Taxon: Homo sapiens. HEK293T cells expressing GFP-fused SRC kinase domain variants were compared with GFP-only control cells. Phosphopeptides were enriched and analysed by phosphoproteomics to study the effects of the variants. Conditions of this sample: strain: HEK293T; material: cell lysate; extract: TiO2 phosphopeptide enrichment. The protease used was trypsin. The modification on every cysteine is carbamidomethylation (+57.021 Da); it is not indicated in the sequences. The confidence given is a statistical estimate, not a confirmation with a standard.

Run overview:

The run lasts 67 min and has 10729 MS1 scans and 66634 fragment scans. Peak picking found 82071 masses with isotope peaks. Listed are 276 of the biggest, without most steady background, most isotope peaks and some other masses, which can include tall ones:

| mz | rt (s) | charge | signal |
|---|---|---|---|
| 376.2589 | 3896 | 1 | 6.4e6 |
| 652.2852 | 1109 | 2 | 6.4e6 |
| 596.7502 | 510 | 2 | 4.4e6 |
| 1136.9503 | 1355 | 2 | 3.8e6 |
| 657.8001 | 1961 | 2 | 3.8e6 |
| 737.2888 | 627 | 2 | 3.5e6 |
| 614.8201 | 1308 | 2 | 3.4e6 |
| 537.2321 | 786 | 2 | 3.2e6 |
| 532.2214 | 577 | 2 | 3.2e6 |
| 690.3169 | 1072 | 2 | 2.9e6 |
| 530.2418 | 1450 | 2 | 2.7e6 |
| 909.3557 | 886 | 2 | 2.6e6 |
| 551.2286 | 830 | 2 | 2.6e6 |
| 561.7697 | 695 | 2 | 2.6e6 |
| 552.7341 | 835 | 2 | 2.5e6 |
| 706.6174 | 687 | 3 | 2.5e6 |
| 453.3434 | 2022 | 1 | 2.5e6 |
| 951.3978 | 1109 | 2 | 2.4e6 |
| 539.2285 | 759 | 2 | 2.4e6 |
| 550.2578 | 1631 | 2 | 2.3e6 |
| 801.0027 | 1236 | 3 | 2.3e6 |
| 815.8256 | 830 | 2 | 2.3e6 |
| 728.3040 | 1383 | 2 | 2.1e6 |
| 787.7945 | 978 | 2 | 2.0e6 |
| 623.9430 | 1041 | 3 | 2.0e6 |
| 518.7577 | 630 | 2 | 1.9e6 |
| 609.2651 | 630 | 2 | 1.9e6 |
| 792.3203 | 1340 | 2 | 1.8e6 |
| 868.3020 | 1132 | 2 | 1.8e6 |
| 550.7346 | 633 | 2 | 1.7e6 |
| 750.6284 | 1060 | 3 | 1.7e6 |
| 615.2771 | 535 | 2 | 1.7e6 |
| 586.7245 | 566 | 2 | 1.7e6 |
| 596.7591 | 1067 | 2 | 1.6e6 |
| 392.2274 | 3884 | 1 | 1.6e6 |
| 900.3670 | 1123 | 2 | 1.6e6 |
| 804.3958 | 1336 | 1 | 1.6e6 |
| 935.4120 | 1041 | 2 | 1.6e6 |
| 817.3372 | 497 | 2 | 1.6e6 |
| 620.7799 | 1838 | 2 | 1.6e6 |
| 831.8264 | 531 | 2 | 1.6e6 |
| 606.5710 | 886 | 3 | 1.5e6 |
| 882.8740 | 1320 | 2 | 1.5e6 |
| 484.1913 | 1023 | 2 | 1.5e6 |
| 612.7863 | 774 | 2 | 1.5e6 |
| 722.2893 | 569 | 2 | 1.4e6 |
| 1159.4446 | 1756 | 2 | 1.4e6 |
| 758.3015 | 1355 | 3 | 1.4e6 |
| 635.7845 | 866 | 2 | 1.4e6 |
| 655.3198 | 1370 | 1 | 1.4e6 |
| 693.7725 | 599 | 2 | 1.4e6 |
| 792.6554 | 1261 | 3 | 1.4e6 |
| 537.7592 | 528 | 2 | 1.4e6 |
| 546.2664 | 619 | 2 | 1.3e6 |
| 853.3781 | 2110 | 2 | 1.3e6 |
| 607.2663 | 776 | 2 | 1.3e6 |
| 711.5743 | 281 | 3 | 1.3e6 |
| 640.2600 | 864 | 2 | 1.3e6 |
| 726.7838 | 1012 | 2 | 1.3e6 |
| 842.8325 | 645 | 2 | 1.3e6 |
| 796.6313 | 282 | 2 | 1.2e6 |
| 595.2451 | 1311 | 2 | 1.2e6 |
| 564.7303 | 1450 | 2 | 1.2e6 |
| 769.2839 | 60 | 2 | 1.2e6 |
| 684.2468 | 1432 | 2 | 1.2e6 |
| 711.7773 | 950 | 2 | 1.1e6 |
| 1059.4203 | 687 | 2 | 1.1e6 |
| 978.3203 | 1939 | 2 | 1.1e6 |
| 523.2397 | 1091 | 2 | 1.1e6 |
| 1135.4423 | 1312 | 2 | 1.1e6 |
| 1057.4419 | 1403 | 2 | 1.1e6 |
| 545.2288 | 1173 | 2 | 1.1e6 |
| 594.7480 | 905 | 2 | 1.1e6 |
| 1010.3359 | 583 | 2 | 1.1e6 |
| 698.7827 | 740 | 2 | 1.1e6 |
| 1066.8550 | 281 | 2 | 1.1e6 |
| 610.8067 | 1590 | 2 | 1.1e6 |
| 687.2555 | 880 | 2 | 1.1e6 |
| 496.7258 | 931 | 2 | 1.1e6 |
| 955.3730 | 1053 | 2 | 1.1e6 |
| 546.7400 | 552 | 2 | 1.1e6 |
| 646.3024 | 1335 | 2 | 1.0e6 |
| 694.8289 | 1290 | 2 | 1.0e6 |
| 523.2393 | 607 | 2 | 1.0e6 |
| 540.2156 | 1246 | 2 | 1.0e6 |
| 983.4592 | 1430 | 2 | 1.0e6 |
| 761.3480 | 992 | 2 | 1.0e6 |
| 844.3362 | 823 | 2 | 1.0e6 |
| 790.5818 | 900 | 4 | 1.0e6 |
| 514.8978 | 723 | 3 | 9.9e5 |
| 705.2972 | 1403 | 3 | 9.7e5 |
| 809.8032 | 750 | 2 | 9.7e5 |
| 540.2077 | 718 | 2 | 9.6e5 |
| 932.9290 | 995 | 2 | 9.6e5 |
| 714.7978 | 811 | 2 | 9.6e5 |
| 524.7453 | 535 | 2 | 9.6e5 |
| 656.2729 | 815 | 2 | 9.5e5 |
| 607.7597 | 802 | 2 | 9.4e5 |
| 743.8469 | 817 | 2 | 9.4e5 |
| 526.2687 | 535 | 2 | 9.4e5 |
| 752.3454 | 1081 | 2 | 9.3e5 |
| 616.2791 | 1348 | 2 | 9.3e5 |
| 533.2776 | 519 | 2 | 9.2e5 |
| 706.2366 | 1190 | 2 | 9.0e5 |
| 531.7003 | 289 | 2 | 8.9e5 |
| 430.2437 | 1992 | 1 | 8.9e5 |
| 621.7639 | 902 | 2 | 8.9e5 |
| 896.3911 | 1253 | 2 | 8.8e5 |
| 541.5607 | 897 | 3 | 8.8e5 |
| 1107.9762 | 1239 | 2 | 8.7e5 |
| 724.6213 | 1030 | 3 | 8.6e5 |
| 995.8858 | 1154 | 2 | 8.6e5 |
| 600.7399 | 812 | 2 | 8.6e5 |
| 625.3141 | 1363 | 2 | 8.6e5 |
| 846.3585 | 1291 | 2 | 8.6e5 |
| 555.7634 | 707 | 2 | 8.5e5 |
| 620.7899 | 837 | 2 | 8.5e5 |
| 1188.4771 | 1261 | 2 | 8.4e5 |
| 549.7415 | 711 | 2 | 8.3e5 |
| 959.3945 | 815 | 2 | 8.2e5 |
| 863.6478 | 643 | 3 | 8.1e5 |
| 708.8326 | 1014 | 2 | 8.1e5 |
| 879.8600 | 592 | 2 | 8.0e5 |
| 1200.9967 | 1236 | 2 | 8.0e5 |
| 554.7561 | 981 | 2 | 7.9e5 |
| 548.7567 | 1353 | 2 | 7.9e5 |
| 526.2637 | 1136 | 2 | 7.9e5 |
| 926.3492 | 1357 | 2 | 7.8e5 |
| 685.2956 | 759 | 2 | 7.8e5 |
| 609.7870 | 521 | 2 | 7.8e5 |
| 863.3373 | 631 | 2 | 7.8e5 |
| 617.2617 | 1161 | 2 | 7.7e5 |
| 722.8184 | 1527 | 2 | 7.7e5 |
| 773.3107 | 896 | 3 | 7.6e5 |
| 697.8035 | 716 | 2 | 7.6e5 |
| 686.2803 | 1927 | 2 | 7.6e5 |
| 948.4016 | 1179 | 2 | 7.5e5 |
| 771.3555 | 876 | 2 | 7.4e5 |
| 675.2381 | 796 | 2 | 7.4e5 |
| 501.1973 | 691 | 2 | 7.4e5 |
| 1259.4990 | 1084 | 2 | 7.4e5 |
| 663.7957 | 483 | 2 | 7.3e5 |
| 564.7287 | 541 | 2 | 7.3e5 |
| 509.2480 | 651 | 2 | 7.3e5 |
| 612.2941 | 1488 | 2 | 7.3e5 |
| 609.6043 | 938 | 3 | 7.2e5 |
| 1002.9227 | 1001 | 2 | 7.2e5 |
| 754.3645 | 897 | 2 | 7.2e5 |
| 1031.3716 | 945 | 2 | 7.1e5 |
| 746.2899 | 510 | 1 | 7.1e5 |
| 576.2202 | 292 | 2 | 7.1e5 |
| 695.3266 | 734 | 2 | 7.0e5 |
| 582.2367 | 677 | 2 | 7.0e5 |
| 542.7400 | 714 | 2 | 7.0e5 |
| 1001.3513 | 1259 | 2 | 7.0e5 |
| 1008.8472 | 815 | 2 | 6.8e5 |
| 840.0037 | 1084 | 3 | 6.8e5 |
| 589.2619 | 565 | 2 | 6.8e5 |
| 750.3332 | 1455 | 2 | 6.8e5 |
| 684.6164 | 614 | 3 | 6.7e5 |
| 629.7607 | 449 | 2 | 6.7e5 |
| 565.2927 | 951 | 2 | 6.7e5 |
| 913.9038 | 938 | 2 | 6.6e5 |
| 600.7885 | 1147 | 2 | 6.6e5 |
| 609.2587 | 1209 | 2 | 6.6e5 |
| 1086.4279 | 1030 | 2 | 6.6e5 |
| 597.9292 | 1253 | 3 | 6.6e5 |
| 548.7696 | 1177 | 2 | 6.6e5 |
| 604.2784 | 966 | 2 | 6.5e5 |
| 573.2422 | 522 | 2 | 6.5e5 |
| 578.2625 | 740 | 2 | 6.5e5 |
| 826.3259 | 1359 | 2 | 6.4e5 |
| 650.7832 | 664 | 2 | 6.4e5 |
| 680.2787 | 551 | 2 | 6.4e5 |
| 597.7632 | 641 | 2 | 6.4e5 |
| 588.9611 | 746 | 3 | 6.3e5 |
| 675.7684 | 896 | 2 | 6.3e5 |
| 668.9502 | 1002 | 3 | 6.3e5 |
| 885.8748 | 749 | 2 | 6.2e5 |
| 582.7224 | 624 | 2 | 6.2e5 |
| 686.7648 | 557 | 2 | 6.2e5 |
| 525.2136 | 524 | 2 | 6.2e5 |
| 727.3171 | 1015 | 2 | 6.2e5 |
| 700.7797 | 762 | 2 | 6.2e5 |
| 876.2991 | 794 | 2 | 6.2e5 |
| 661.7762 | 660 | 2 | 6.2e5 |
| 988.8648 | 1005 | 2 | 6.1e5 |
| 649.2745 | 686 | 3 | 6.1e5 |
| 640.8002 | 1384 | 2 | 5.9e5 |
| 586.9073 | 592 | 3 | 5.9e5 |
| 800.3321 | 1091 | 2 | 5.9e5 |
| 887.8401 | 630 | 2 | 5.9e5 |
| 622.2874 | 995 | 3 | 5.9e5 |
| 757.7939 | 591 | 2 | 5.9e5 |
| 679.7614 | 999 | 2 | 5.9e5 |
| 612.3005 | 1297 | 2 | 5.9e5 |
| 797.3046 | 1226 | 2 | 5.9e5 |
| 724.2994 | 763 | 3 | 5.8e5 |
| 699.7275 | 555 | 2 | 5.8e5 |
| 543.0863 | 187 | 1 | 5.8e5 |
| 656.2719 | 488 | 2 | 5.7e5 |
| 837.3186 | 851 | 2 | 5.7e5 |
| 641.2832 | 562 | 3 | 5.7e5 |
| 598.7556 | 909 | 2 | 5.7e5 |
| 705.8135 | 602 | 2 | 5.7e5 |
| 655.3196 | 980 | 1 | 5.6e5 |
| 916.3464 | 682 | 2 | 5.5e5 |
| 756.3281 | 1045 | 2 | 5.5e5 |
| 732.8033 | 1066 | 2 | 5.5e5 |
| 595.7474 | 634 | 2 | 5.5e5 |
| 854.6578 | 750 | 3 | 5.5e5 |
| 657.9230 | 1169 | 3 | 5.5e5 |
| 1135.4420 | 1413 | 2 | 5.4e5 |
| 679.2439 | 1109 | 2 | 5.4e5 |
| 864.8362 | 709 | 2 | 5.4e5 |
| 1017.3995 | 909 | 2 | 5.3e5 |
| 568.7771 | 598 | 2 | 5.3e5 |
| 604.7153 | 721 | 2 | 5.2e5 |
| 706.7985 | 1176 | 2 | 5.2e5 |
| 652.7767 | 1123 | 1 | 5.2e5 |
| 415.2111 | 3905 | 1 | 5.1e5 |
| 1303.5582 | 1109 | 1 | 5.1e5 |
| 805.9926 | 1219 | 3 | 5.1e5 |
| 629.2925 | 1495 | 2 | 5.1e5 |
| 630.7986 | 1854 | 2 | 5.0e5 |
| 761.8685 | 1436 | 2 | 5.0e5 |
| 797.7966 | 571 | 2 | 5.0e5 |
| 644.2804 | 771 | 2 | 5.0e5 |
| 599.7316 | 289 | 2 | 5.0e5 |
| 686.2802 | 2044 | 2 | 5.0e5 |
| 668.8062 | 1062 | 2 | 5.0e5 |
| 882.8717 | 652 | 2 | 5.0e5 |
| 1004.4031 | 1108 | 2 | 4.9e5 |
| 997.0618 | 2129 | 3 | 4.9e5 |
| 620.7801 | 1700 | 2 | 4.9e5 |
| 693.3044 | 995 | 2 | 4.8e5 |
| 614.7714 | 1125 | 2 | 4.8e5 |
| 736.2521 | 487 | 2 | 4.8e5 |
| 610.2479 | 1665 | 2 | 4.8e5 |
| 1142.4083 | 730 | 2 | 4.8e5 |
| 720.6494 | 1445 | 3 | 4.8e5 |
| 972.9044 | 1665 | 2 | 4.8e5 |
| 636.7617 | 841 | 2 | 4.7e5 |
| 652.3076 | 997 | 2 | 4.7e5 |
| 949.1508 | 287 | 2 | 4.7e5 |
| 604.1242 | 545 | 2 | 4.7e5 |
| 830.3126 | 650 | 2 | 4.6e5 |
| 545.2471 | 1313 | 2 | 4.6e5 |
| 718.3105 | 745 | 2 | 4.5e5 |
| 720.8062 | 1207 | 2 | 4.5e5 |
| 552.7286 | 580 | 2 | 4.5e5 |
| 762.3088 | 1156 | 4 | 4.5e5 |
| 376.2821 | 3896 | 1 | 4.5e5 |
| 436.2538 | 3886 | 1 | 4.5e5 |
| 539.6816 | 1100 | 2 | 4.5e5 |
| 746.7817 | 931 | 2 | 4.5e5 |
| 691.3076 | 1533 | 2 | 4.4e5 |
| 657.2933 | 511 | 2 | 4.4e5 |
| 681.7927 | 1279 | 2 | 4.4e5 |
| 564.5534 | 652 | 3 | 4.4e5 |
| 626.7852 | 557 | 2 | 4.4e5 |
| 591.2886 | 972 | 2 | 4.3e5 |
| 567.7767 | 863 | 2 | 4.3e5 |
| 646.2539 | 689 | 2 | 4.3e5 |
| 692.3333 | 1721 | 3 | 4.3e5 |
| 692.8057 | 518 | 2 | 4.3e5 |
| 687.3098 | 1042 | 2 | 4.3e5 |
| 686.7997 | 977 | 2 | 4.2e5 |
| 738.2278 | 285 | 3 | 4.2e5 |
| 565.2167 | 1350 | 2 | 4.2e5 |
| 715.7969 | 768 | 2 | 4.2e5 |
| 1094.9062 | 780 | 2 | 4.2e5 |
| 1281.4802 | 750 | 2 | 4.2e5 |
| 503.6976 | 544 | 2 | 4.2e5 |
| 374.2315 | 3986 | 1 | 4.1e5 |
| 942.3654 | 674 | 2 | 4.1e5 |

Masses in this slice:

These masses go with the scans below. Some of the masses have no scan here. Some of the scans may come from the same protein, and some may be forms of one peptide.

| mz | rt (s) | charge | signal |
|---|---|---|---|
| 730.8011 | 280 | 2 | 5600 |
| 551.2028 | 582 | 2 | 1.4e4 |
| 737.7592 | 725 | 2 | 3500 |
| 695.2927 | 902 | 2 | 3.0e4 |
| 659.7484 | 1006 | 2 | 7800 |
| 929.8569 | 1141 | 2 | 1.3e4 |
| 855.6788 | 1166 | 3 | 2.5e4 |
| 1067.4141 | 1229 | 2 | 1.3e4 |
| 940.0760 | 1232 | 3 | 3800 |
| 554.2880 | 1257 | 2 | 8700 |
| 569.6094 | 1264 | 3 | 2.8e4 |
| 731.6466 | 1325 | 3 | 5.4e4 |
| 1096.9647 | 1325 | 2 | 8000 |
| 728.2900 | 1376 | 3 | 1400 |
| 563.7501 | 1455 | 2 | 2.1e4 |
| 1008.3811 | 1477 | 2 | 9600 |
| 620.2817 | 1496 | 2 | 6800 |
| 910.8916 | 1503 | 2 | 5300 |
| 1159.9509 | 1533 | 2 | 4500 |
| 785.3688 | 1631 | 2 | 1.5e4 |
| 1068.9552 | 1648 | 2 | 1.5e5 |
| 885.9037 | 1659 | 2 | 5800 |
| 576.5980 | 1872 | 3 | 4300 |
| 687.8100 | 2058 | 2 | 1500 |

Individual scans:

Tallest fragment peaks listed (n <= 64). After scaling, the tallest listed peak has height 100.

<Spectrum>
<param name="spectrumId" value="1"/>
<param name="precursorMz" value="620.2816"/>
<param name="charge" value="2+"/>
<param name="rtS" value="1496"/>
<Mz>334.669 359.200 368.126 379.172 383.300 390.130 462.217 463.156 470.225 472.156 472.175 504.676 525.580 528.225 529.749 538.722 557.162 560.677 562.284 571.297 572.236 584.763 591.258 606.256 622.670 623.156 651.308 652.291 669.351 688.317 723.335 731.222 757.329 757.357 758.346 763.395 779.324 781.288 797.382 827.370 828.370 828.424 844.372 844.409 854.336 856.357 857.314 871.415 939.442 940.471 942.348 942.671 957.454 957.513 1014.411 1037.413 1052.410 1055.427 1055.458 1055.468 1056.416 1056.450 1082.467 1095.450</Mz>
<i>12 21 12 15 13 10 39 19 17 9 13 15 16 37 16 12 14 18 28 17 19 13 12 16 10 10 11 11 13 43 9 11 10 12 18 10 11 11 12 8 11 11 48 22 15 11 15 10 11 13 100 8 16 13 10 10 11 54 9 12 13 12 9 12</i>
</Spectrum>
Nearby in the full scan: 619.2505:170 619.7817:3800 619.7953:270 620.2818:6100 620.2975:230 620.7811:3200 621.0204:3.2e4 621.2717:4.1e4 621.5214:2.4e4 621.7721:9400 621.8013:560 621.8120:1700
Match: ALLSS(+79.97)PEGEEK
Match confidence: very high
Protein: E3 ubiquitin-protein ligase MYCBP2 (MYCBP2, O75592)
Identified fragments: 462.217 y4 | 591.258 y5 | 688.317 y6 | 942.348 y8 | 1055.427 y9 | 528.225 y9++ | 584.763 y10++ | 757.329 y7-H3PO4 | 379.172 y7-H3PO4++ | 844.372 y8-H3PO4 | 463.156 y8-NH3++ | 957.454 y9-H3PO4 | 1037.413 y9-H2O | 571.297 p-H3PO4++

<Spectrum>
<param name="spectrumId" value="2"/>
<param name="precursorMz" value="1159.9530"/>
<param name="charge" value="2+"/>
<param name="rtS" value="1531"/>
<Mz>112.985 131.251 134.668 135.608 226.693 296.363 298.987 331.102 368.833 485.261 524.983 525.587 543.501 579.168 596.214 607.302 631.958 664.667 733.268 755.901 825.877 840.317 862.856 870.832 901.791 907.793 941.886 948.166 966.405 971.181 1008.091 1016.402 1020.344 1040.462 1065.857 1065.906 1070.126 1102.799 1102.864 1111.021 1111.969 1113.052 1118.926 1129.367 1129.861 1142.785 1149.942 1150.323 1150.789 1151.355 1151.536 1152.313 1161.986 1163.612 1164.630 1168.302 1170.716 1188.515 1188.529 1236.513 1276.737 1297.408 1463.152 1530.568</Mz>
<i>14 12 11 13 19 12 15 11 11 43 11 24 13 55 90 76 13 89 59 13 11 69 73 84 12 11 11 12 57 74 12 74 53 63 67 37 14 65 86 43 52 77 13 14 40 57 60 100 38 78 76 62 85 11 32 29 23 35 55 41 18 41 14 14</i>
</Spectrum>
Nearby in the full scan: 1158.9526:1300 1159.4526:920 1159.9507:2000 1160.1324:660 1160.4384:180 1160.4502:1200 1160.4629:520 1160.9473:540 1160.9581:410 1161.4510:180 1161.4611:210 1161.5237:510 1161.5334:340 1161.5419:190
Match: YGGDSDHPS(+79.97)DGETSVQPMMTK
Match confidence: very low
Other candidates: YGGDSDHPSDGETS(+79.97)VQPMMTK (very low)
Same sequence; the site is what is uncertain.
Protein: Microprocessor complex subunit DGCR8 (DGCR8, Q8WYQ5), if the peptide is right
Identified fragments, taking the likeliest candidate: 607.302 y5 | 1151.536 y10 | 862.856 y15++ | 1297.408 b12

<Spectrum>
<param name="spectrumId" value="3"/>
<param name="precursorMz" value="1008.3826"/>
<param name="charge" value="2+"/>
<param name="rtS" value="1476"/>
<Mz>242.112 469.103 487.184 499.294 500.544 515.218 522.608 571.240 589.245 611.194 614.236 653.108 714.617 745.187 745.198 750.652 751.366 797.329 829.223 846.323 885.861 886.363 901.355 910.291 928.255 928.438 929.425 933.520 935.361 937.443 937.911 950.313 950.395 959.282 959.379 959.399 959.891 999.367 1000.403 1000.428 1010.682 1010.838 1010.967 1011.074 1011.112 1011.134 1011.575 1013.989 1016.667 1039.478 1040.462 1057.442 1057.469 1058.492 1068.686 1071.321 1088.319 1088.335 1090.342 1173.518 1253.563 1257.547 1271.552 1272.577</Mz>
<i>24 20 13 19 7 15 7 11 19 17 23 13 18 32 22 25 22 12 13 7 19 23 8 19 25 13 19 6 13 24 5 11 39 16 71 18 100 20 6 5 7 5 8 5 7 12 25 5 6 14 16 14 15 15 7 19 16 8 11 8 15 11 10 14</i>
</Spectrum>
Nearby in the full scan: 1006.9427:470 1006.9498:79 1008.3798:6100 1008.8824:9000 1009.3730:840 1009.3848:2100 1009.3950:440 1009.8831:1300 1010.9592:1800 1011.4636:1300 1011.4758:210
Match: ESEDKPEIEDVGS(+79.97)DEEE
Match confidence: low
Protein: Heat shock protein HSP 90-alpha (HSP90AA1, P07900), if the peptide is right
Identified fragments: 745.198 y6 | 959.282 y8 | 1088.335 y9 | 589.245 b5 | 928.438 b8 | 1057.469 b9 | 1271.552 b11 | 935.361 y16-NH3++ | 571.240 b5-H2O | 797.329 b7-H2O | 1039.478 b9-H2O | 1040.462 b9-NH3 | 1253.563 b11-H2O | 885.861 b16-H3PO4++ | 959.399 p-H3PO4++ | 999.367 p-H2O++ | 886.363 b16-H3PO4++ iso1

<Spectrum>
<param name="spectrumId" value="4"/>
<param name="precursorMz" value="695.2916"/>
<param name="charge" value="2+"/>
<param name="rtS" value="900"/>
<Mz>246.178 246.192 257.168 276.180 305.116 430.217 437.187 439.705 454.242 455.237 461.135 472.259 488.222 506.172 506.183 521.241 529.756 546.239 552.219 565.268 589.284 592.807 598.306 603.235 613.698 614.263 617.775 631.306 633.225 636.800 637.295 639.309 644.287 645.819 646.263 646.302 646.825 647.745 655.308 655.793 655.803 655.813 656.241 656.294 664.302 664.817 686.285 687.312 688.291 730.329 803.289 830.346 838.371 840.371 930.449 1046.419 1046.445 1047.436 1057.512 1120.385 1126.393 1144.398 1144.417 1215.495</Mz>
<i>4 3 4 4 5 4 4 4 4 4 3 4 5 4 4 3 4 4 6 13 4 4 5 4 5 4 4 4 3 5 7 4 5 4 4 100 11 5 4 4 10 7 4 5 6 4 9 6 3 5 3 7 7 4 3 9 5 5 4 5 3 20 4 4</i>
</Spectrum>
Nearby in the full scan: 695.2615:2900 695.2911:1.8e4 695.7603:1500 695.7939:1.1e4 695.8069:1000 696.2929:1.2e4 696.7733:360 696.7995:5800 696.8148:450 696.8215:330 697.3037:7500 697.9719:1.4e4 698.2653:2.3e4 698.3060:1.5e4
Match: RLS(+79.97)DCESTDVK
Match confidence: very high
Protein: Probable helicase senataxin (SETX, Q7Z333)
Identified fragments: 246.178 y2 | 838.371 y7 | 1120.385 y9 | 437.187 b3 | 552.219 b4 | 1144.398 b9 | 454.242 b4-H3PO4 | 614.263 b5-H3PO4 | 830.346 b7-H3PO4 | 506.183 b8-H2O++ | 1046.419 b9-H3PO4 | 1126.393 b9-H2O | 646.302 p-H3PO4++ | 686.285 p-H2O++

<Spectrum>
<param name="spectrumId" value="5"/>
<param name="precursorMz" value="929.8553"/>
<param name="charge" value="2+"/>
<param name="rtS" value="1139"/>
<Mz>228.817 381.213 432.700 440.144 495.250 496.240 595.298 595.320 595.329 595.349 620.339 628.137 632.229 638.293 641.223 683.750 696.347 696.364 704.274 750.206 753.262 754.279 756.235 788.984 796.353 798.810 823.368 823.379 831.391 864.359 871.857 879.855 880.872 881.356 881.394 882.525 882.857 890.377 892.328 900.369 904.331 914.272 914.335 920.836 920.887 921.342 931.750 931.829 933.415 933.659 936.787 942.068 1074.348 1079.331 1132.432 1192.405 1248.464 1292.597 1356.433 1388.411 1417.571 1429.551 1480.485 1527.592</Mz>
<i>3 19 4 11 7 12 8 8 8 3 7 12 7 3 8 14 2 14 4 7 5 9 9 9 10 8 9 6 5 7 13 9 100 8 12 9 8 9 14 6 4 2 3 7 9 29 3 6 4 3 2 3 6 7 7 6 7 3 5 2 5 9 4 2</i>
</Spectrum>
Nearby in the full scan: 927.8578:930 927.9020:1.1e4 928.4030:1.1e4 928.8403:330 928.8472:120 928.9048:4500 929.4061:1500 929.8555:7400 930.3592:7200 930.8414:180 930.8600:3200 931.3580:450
Match: GNGS(+79.97)GGSRENS(+79.97)TVDFSK
Match confidence: very low
Other candidates: GNGSGGS(+79.97)RENS(+79.97)TVDFSK (very low); GNGS(+79.97)GGS(+79.97)RENSTVDFSK (very low)
Same sequence; the site is what is uncertain.
Protein: Isoform 6 of Sodium bicarbonate cotransporter 3 (SLC4A7, Q9Y6M7-6) (or a close relative), if the peptide is right
Identified fragments, taking the likeliest candidate: 381.213 y3 | 496.240 y4 | 595.298 y5 | 696.364 y6 | 753.262 b8 | 892.328 y16-H2O++ | 1527.592 b15-H3PO4 | 880.872 p-H3PO4++ | 920.836 p-H2O++ | 921.342 p-NH3++

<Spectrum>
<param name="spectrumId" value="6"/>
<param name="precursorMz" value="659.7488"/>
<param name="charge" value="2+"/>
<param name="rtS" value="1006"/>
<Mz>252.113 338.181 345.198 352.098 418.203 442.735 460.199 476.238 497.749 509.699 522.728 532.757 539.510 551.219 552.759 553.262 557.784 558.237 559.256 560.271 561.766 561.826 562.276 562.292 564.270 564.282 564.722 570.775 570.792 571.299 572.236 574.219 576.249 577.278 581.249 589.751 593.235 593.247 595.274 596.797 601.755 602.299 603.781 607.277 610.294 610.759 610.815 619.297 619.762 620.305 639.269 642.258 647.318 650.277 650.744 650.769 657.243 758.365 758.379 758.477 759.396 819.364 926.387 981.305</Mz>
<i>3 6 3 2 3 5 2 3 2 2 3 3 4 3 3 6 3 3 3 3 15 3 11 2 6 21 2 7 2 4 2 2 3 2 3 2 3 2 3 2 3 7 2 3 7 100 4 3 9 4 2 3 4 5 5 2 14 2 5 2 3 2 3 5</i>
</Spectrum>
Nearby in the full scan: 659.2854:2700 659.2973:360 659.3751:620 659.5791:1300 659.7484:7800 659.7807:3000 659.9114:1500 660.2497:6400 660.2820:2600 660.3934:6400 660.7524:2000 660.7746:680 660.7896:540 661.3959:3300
Match: S(+79.97)RSYT(+79.97)PEYR
Match confidence: moderate
Other candidates: SRSY(+79.97)T(+79.97)PEYR (very low); S(+79.97)RSY(+79.97)TPEYR (very low); SRS(+79.97)YT(+79.97)PEYR (very low)
Same sequence; the site is what is uncertain.
Protein: Transformer-2 protein homolog alpha (TRA2A, Q13595)
Identified fragments, taking the likeliest candidate: 338.181 y2 | 564.282 y4 | 576.249 y8++ | 981.305 b7 | 647.318 y5-H3PO4 | 657.243 b5-H3PO4 | 610.759 p-H3PO4++ | 650.744 p-H2O++

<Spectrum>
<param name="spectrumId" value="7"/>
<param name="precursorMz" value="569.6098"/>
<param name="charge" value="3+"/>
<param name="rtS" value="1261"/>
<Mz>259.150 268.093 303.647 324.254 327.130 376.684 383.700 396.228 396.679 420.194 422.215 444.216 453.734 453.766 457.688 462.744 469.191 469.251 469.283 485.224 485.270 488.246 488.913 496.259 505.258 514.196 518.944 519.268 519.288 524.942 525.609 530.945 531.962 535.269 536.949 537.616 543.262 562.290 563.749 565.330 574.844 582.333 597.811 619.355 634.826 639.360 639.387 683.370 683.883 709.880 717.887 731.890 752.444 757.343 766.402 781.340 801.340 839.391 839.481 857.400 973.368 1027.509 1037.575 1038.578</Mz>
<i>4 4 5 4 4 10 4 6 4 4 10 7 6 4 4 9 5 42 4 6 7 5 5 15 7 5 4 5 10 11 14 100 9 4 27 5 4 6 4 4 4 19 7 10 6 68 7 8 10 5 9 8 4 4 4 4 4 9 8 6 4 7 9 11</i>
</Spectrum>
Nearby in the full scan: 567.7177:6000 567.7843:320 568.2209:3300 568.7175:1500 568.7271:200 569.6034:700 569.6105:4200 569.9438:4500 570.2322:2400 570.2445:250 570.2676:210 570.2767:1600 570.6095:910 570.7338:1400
Match: SSS(+79.97)EAKPTSLGLAGGHK
Match confidence: moderate
Other candidates: S(+79.97)SSEAKPTSLGLAGGHK (very low); SS(+79.97)SEAKPTSLGLAGGHK (very low)
Same sequence; the site is what is uncertain.
Protein: Protein capicua homolog (CIC, Q96RK0)
Identified fragments, taking the likeliest candidate: 469.251 y5 | 582.333 y6 | 639.360 y7 | 752.444 y8 | 839.481 y9 | 1037.575 y11 | 519.288 y11++ | 683.370 y14++ | 717.887 y15-H3PO4++ | 857.400 b9-H3PO4 | 469.191 b9-H2O++ | 1027.509 b11-H3PO4 | 634.826 b14-H3PO4++ | 536.949 p-H3PO4+++ | 1038.578 y11 iso1

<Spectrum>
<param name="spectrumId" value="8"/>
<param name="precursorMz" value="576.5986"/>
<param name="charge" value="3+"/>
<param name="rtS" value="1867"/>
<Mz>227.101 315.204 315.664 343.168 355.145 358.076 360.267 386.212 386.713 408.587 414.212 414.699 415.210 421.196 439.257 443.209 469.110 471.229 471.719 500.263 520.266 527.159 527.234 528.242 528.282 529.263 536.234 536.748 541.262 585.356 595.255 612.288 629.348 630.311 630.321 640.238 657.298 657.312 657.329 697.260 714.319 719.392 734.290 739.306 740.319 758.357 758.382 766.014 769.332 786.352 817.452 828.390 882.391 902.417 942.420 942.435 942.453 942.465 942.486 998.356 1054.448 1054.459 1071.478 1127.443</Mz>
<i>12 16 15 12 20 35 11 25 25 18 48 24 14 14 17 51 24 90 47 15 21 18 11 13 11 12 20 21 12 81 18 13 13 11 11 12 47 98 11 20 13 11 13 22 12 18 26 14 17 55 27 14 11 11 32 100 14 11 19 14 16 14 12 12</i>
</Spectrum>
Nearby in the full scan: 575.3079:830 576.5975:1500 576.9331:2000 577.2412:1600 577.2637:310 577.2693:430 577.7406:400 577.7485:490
Match: RGEAGWEGGY(+79.97)PEIVK
Match confidence: very high
Protein: RNA cytosine C(5)-methyltransferase NSUN2 (NSUN2, Q08J23)
Identified fragments: 585.356 y5 | 828.390 y6 | 414.699 y6++ | 443.209 y7++ | 942.435 y8 | 471.719 y8++ | 1071.478 y9 | 536.234 y9++ | 343.168 b3 | 414.212 b4 | 471.229 b5 | 657.312 b6 | 786.352 b7 | 1054.448 y9-NH3 | 527.234 y9-H2O++ | 769.332 b7-NH3 | 882.391 b9-H2O | 386.212 a4 | 758.357 a7 | 227.101 PE internal | 439.257 PEIV internal

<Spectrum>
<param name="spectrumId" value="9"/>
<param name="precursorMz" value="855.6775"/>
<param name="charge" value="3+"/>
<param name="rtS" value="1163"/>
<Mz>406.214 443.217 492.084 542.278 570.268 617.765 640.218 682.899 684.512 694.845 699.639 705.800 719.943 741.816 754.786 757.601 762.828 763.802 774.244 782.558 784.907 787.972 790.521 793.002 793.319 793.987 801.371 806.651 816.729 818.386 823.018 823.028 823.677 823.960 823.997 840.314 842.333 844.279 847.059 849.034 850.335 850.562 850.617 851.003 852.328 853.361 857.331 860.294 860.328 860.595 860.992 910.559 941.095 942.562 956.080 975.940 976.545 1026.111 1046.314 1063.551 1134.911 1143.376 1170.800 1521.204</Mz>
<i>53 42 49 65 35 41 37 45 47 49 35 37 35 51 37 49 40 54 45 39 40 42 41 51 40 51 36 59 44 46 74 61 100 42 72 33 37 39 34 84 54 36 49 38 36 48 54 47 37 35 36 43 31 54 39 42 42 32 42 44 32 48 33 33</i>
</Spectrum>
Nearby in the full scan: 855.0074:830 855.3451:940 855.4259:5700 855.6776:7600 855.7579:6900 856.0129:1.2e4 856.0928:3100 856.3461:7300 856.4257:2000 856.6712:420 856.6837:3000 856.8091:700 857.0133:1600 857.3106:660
Match: none found

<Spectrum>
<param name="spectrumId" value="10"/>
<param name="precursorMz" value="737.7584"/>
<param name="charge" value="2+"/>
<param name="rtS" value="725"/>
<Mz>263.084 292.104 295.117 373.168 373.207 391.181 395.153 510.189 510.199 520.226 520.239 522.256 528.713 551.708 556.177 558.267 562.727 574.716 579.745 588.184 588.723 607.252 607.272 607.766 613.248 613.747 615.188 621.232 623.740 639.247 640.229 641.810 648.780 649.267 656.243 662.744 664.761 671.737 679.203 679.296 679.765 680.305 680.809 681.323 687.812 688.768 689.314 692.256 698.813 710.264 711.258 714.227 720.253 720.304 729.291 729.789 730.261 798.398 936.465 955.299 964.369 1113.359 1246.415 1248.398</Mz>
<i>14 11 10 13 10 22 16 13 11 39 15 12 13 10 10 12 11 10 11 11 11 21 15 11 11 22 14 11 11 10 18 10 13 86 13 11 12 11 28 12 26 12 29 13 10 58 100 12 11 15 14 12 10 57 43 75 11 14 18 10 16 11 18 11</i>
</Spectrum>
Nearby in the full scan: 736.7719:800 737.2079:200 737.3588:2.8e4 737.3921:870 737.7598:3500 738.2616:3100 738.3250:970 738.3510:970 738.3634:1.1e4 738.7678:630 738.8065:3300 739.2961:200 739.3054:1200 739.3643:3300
Match: EVS(+79.97)DDEAEEKED
Match confidence: very high
Protein: Heat shock protein HSP 90-alpha (HSP90AA1, P07900)
Identified fragments: 263.084 y2 | 391.181 y3 | 520.226 y4 | 649.267 y5 | 720.304 y6 | 964.369 y8 | 1246.415 y10 | 955.299 b8 | 373.168 y3-H2O | 574.716 y10-H3PO4++ | 615.188 y10-NH3++ | 688.768 p-H3PO4++

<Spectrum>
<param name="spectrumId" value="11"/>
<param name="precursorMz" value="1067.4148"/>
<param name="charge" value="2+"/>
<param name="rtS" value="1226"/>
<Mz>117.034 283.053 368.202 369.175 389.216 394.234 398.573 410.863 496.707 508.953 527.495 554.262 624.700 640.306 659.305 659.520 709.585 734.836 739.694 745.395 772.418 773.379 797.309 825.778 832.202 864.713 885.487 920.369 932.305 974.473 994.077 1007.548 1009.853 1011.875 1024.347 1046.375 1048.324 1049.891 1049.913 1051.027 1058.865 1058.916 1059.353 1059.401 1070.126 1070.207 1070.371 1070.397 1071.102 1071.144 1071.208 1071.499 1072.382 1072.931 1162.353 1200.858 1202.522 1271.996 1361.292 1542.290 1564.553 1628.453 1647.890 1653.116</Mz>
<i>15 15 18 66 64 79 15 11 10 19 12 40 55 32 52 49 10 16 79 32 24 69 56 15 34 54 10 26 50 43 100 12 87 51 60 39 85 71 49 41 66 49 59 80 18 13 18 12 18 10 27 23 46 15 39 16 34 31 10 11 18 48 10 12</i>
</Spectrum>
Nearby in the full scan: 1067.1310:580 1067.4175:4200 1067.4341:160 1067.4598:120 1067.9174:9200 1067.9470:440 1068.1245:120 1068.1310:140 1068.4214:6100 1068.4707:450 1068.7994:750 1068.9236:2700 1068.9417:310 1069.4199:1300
Match: IGGDAGTSLNSNDY(+79.97)GY(+79.97)GGQK
Match confidence: low
Protein: Far upstream element-binding protein 1 (FUBP1, Q96AE4), if the peptide is right
Identified fragments: 389.216 y4 | 932.305 y7 | 624.700 y10++ | 659.305 b8 | 1202.522 b13 | 554.262 b7-H2O | 1058.916 p-NH3++

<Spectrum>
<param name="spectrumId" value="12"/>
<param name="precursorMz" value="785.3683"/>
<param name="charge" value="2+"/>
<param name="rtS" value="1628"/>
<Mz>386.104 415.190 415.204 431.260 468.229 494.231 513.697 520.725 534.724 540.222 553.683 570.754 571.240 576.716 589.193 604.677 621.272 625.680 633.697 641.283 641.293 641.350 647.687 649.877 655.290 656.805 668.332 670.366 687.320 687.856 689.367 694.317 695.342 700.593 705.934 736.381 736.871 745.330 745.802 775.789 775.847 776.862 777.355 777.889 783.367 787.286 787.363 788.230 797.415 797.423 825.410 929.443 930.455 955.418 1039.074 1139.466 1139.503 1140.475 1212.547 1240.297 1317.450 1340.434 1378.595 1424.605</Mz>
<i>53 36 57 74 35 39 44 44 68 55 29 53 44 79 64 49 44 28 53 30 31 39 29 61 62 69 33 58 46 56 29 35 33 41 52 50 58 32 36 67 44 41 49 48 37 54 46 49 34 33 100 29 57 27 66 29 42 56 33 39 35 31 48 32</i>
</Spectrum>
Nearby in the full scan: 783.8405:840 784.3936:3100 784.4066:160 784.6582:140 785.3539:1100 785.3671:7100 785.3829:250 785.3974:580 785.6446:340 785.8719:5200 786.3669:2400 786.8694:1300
Match: REEPEALY(+79.97)AAVNK
Match confidence: very high
Protein: Intersectin-2 (ITSN2, Q9NZM3)
Identified fragments: 431.260 y4 | 745.330 y6 | 929.443 y8 | 415.190 b3 | 641.293 b5 | 825.410 b7 | 534.724 b8++ | 1139.466 b9 | 655.290 b11++ | 494.231 b4-H2O | 694.317 b6-H2O | 797.415 a7 | 736.381 p-H3PO4++ | 776.862 p-NH3++

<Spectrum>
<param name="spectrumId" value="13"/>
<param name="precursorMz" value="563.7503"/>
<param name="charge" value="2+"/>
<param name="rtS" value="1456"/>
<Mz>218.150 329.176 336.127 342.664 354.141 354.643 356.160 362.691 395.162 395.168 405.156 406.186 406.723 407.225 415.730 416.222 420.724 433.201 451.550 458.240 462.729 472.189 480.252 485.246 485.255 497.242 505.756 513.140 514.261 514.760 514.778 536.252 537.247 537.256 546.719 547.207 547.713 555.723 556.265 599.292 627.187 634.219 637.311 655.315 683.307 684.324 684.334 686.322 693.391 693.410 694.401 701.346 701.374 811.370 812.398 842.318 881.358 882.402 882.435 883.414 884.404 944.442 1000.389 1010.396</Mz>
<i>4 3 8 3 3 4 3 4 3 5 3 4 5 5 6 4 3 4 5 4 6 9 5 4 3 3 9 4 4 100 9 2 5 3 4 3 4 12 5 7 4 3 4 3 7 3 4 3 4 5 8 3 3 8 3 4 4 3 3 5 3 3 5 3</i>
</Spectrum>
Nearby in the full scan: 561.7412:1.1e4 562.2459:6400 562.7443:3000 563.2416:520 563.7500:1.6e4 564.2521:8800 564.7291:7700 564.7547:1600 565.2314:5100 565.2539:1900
Match: S(+79.97)EHSLFQAK
Match confidence: high
Other candidates: SEHS(+79.97)LFQAK (very low)
Same sequence; the site is what is uncertain.
Protein: Neuron navigator 1 (NAV1, Q8NEY1)
Identified fragments, taking the likeliest candidate: 218.150 y2 | 693.391 y6 | 415.730 y7++ | 480.252 y8++ | 634.219 b5 | 406.723 y7-H2O++ | 336.127 b3-H3PO4 | 536.252 b5-H3PO4 | 683.307 b6-H3PO4 | 811.370 b7-H3PO4 | 406.186 b7-H3PO4++ | 882.402 b8-H3PO4 | 514.760 p-H3PO4++ | 354.141 EHS internal | 485.255 HSLF internal

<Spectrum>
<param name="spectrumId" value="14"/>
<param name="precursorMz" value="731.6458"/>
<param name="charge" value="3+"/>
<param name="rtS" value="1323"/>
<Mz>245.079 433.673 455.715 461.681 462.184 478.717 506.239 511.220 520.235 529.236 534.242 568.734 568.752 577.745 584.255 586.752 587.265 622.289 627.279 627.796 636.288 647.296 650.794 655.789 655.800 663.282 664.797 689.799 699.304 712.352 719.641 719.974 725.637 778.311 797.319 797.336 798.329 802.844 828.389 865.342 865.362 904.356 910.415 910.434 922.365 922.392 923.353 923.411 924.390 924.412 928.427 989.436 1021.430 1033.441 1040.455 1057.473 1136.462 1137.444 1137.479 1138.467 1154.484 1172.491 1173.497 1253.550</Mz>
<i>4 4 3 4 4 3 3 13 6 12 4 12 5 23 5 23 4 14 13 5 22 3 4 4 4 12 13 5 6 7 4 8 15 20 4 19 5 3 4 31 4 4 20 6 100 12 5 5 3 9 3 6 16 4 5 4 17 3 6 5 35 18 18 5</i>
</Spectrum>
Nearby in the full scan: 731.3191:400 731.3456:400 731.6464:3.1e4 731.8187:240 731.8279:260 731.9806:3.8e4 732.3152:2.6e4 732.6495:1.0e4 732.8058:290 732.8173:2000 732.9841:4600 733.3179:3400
Match: ESEDKPEIEDVGSDEEEEK
Match confidence: very high
Protein: Heat shock protein HSP 90-alpha (HSP90AA1, P07900)
Identified fragments: 534.242 y4 | 663.282 y5 | 778.311 y6 | 865.342 y7 | 922.365 y8 | 1021.430 y9 | 511.220 y9++ | 1136.462 y10 | 568.734 y10++ | 689.799 y12++ | 802.844 y14++ | 924.412 y16++ | 928.427 b8 | 1057.473 b9 | 529.236 b9++ | 1172.491 b10 | 586.752 b10++ | 636.288 b11++ | 664.797 b12++ | 904.356 y8-H2O | 797.336 b7-H2O | 910.415 b8-H2O | 455.715 b8-H2O++ | 520.235 b9-H2O++ | 1154.484 b10-H2O | 577.745 b10-H2O++ | 1253.550 b11-H2O | 627.279 b11-H2O++ | 655.789 b12-H2O++ | 699.304 b13-H2O++ | 725.637 p-H2O+++ | 245.079 ED internal | 584.255 PEIED internal | 1173.497 b10 iso1

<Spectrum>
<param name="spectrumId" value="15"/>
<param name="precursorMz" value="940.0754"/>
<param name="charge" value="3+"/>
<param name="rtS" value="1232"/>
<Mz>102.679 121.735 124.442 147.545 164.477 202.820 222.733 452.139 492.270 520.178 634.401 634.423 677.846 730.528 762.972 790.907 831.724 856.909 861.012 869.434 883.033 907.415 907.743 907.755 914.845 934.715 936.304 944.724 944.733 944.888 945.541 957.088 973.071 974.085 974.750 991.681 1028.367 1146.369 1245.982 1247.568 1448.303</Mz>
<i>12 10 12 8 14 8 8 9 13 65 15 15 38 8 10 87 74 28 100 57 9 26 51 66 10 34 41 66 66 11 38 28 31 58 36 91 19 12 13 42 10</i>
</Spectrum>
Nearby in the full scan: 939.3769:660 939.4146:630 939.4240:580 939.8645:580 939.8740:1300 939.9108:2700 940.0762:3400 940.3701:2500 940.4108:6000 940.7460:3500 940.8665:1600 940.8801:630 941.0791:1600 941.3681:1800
Match: unassigned

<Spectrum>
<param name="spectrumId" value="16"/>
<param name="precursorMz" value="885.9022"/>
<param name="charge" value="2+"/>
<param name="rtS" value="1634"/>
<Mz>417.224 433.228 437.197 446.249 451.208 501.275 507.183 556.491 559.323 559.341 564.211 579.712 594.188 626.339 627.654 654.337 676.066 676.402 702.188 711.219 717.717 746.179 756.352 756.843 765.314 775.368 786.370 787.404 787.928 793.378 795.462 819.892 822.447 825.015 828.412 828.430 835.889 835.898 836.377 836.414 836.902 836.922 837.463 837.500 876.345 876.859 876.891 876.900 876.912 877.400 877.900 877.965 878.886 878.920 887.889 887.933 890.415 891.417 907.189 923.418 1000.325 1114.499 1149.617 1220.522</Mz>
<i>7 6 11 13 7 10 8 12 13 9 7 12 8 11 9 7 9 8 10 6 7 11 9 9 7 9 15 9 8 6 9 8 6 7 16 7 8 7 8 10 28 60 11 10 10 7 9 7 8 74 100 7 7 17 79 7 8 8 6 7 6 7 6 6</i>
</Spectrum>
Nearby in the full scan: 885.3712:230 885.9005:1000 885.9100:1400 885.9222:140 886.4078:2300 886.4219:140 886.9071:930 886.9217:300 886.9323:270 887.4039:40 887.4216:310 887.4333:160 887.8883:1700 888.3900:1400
Match: no reliable match

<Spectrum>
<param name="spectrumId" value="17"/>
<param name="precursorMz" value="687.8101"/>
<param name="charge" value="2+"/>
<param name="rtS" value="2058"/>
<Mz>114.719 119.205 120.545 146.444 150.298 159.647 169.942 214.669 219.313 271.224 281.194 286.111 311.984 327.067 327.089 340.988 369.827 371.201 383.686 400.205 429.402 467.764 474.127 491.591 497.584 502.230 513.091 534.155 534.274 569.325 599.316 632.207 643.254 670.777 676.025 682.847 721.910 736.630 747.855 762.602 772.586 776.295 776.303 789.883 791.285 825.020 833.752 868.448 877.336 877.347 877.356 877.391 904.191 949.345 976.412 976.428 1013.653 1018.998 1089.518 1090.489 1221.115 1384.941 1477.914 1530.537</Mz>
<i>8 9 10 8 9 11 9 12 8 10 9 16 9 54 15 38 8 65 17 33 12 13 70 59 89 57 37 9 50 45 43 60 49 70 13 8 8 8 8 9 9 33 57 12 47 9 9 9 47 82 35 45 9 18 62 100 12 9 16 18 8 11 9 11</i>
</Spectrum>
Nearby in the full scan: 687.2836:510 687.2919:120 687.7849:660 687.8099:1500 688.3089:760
Match: GNNIVTY(+79.97)EWAK
Match confidence: high
Protein: Helicase ARIP4 (RAD54L2, Q9Y4B4)
Identified fragments: 776.303 y5 | 877.347 y6 | 976.412 y7 | 1089.518 y8 | 286.111 b3 | 599.316 b6

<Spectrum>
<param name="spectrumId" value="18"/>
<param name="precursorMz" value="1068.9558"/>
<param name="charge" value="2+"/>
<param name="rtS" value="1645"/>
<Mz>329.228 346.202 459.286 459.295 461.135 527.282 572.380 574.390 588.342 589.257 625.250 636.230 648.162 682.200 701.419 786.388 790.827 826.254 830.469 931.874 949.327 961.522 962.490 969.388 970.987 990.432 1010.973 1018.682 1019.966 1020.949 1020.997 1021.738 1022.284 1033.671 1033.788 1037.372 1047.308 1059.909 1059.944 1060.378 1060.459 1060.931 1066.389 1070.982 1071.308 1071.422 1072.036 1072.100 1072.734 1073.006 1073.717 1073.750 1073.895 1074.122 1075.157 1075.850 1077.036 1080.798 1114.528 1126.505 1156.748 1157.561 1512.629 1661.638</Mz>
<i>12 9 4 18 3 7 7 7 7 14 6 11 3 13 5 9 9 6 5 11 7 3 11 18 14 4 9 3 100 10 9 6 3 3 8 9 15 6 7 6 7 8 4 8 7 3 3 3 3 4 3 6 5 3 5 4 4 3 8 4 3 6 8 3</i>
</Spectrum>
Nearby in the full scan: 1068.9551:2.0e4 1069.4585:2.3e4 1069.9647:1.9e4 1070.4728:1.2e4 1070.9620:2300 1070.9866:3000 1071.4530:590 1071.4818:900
Match: SLKES(+79.97)EQES(+79.97)EEEILAQK
Match confidence: low
Other candidates: S(+79.97)LKESEQES(+79.97)EEEILAQK (low)
Same sequence; the site is what is uncertain.
Protein: HIRA-interacting protein 3 (HIRIP3, Q9BW71)
Identified fragments, taking the likeliest candidate: 346.202 y3 | 459.295 y4 | 572.380 y5 | 701.419 y6 | 830.469 y7 | 1126.505 y9 | 1512.629 y12 | 625.250 b5 | 931.874 b15++ | 1157.561 y10-H3PO4 | 1661.638 y13-H2O | 527.282 b5-H3PO4 | 790.827 b13-H3PO4++ | 1019.966 p-H3PO4++ | 1059.944 p-H2O++ | 1060.459 p-NH3++

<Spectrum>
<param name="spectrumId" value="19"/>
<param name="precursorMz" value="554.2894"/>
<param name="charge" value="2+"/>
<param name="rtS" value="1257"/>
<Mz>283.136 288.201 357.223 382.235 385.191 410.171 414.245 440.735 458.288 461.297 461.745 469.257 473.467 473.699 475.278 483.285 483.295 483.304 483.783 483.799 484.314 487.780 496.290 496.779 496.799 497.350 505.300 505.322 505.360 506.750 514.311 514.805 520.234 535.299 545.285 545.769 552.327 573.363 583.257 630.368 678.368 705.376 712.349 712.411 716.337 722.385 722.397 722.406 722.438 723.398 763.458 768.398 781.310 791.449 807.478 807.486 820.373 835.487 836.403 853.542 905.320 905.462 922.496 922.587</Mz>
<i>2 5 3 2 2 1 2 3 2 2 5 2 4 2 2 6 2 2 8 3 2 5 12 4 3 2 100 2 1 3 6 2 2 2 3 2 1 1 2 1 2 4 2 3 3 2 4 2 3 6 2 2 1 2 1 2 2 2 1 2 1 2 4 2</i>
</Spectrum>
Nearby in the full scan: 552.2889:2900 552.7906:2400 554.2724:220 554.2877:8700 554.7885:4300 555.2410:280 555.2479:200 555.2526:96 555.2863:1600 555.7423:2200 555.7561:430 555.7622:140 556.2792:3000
Match: NAPLRTS(+79.97)IR
Match confidence: high
Other candidates: NAPLRT(+79.97)SIR (very low)
Same sequence; the site is what is uncertain.
Protein: Protein TANC1 (TANC1, Q9C0D5)
Identified fragments, taking the likeliest candidate: 288.201 y2 | 712.349 y5 | 922.496 y7 | 461.745 y7++ | 283.136 b3 | 552.327 b5 | 820.373 b7 | 357.223 y3-H3PO4 | 905.462 y7-NH3 | 535.299 b5-NH3 | 722.397 b7-H3PO4 | 835.487 b8-H3PO4 | 505.300 p-H3PO4++ | 545.285 p-H2O++ | 545.769 p-NH3++

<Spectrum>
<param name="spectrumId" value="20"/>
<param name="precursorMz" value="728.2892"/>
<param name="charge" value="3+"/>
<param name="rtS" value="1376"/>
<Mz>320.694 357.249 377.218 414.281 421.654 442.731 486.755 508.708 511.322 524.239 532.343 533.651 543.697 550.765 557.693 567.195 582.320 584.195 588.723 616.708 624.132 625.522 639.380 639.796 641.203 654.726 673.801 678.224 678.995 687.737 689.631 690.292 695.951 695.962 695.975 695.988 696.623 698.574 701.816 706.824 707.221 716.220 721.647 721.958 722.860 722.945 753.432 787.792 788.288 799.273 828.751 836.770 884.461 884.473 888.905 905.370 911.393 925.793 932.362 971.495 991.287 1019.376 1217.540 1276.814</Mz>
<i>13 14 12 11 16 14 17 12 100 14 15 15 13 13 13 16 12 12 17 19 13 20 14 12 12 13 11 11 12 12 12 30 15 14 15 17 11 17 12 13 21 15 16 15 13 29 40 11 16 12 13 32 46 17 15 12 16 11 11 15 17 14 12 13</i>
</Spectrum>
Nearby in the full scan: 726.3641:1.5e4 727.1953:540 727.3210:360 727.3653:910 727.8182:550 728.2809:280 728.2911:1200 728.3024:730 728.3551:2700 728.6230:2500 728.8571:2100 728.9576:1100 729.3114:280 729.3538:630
Match: YRS(+79.97)QS(+79.97)GEDESMNQPGPIK
Match confidence: very low
Other candidates: Y(+79.97)RSQS(+79.97)GEDESMNQPGPIK (very low); Y(+79.97)RS(+79.97)QSGEDESMNQPGPIK (very low)
Same sequence; the site is what is uncertain.
Protein: Peroxisomal ATPase PEX1 (PEX1, O43933)
Identified fragments, taking the likeliest candidate: 357.249 y3 | 511.322 y5 | 639.380 y6 | 753.432 y7 | 377.218 y7++ | 884.461 y8 | 442.731 y8++ | 971.495 y9 | 550.765 y10++ | 836.770 b13++ | 533.651 b8-NH3++ | 557.693 b9-H3PO4++

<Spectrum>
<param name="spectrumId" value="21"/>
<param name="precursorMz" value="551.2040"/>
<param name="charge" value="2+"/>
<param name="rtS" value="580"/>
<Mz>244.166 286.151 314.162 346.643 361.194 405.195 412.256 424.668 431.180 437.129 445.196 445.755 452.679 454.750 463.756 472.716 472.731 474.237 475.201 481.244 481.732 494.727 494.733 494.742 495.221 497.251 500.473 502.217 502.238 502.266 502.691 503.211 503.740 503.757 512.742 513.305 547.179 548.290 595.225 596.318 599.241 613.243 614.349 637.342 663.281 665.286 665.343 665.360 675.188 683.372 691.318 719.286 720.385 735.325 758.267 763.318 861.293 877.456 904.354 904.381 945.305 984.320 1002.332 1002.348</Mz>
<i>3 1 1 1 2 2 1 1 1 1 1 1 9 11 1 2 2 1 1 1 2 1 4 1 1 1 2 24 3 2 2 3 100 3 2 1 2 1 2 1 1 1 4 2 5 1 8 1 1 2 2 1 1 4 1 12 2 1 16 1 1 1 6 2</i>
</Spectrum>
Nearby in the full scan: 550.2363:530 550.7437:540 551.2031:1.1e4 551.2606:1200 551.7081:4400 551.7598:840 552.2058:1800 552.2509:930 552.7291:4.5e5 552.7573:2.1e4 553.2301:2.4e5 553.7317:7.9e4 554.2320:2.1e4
Match: VGS(+79.97)DEEEEK
Match confidence: very high
Protein: Heat shock protein HSP 90-alpha (HSP90AA1, P07900) (or a close relative)
Identified fragments: 405.195 y3 | 663.281 y5 | 945.305 y7 | 1002.332 y8 | 904.354 y8-H3PO4 | 984.320 y8-H2O | 452.679 y8-H3PO4++ | 599.241 b6-H3PO4 | 502.217 p-H3PO4++

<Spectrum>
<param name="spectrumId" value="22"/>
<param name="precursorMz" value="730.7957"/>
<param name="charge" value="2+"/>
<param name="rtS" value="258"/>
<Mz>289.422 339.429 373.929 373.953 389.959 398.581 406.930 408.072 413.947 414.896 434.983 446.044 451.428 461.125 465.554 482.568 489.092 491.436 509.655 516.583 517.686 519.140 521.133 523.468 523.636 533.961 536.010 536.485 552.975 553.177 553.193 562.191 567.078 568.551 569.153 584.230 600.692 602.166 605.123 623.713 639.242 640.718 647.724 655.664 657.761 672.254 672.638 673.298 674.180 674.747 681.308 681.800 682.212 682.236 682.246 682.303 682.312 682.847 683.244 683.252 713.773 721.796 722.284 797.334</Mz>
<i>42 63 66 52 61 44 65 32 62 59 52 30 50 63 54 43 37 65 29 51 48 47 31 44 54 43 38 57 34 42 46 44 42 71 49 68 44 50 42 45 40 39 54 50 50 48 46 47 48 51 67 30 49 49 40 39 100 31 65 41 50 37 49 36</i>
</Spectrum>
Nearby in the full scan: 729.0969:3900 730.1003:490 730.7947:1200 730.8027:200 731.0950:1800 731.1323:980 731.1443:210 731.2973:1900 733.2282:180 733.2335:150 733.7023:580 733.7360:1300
Match: HRNSADYS(+79.97)SESK
Match confidence: very low
Other candidates: HRNSADYSSES(+79.97)K (very low); HRNSADYSS(+79.97)ESK (very low)
Same sequence; the site is what is uncertain.
Protein: Transducin-like enhancer protein 4 (TLE4, Q04727), if the peptide is right
Identified fragments, taking the likeliest candidate: 681.308 b6 | 682.303 y6-H3PO4 | 797.334 y7-H3PO4 | 681.800 p-H3PO4++ | 721.796 p-H2O++ | 722.284 p-NH3++

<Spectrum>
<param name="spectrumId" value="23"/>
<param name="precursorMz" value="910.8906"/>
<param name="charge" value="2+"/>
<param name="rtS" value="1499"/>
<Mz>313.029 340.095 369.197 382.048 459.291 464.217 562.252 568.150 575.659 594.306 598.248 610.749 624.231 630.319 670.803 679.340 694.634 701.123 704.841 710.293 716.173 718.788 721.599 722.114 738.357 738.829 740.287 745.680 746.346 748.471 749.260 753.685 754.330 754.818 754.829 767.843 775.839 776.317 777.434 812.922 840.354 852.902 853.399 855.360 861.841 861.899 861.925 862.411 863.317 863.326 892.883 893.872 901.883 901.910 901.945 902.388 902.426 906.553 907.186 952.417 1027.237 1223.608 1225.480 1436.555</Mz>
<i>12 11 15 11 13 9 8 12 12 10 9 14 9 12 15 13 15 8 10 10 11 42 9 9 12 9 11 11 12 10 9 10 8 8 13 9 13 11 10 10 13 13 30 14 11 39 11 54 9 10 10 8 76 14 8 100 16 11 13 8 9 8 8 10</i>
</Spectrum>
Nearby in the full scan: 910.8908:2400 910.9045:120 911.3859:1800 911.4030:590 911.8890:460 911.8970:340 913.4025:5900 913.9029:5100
Match: EALAPNSLS(+79.97)PS(+79.97)PQGHR
Match confidence: moderate
Other candidates: EALAPNS(+79.97)LS(+79.97)PSPQGHR (very low); EALAPNS(+79.97)LSPS(+79.97)PQGHR (very low)
Same sequence; the site is what is uncertain.
Protein: Phosphatidylinositol 4,5-bisphosphate 5-phosphatase A (INPP5J, Q15735)
Identified fragments, taking the likeliest candidate: 369.197 y3 | 594.306 y5 | 1225.480 y10 | 1436.555 y12 | 718.788 y12++ | 840.354 y7-H2O | 861.899 p-H3PO4++ | 901.883 p-H2O++ | 902.388 p-NH3++

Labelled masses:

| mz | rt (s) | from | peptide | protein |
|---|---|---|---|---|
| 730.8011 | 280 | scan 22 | HRNSADYS(+79.97)SESK (only a guess) | TLE4, if the peptide is right |
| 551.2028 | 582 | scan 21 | VGS(+79.97)DEEEEK | HSP90AA1 (or a close relative) |
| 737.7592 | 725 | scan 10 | EVS(+79.97)DDEAEEKED | HSP90AA1 |
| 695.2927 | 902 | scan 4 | RLS(+79.97)DCESTDVK | SETX |
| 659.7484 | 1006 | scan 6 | S(+79.97)RSYT(+79.97)PEYR (site uncertain) | TRA2A |
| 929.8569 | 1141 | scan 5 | GNGS(+79.97)GGSRENS(+79.97)TVDFSK (only a guess) | SLC4A7 (or a close relative), if the peptide is right |
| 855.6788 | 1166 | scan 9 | unlabelled | - |
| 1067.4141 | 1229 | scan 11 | IGGDAGTSLNSNDY(+79.97)GY(+79.97)GGQK (uncertain) | FUBP1, if the peptide is right |
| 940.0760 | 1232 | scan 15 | unlabelled | - |
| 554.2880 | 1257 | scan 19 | NAPLRTS(+79.97)IR (site uncertain) | TANC1 |
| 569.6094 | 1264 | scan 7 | SSS(+79.97)EAKPTSLGLAGGHK (site uncertain) | CIC |
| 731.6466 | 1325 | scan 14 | ESEDKPEIEDVGSDEEEEK | HSP90AA1 |
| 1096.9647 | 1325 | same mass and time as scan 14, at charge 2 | ESEDKPEIEDVGSDEEEEK | HSP90AA1 |
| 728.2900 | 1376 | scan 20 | YRS(+79.97)QS(+79.97)GEDESMNQPGPIK (site uncertain) | PEX1 |
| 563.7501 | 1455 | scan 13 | S(+79.97)EHSLFQAK (site uncertain) | NAV1 |
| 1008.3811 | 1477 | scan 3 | ESEDKPEIEDVGS(+79.97)DEEE (uncertain) | HSP90AA1, if the peptide is right |
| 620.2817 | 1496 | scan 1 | ALLSS(+79.97)PEGEEK | MYCBP2 |
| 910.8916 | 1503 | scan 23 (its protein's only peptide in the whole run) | EALAPNSLS(+79.97)PS(+79.97)PQGHR (site uncertain) | INPP5J (rests on one peptide) |
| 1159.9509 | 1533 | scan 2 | YGGDSDHPS(+79.97)DGETSVQPMMTK (only a guess) | DGCR8, if the peptide is right |
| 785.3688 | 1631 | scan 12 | REEPEALY(+79.97)AAVNK | ITSN2 |
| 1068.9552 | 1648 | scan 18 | SLKES(+79.97)EQES(+79.97)EEEILAQK (site uncertain) | HIRIP3 |
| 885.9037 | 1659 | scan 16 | unlabelled | - |
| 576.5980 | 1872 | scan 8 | RGEAGWEGGY(+79.97)PEIVK | NSUN2 |
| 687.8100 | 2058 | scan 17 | GNNIVTY(+79.97)EWAK | RAD54L2 |

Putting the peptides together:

- Scans 10, 14 and 21: 3 peptides of Heat shock protein HSP 90-alpha (HSP90AA1, P07900). These scans cover residues 229-240 and 251-269 of its 732 residues. 1 of the peptides could also come from a close relative. Scan 3 may belong here too.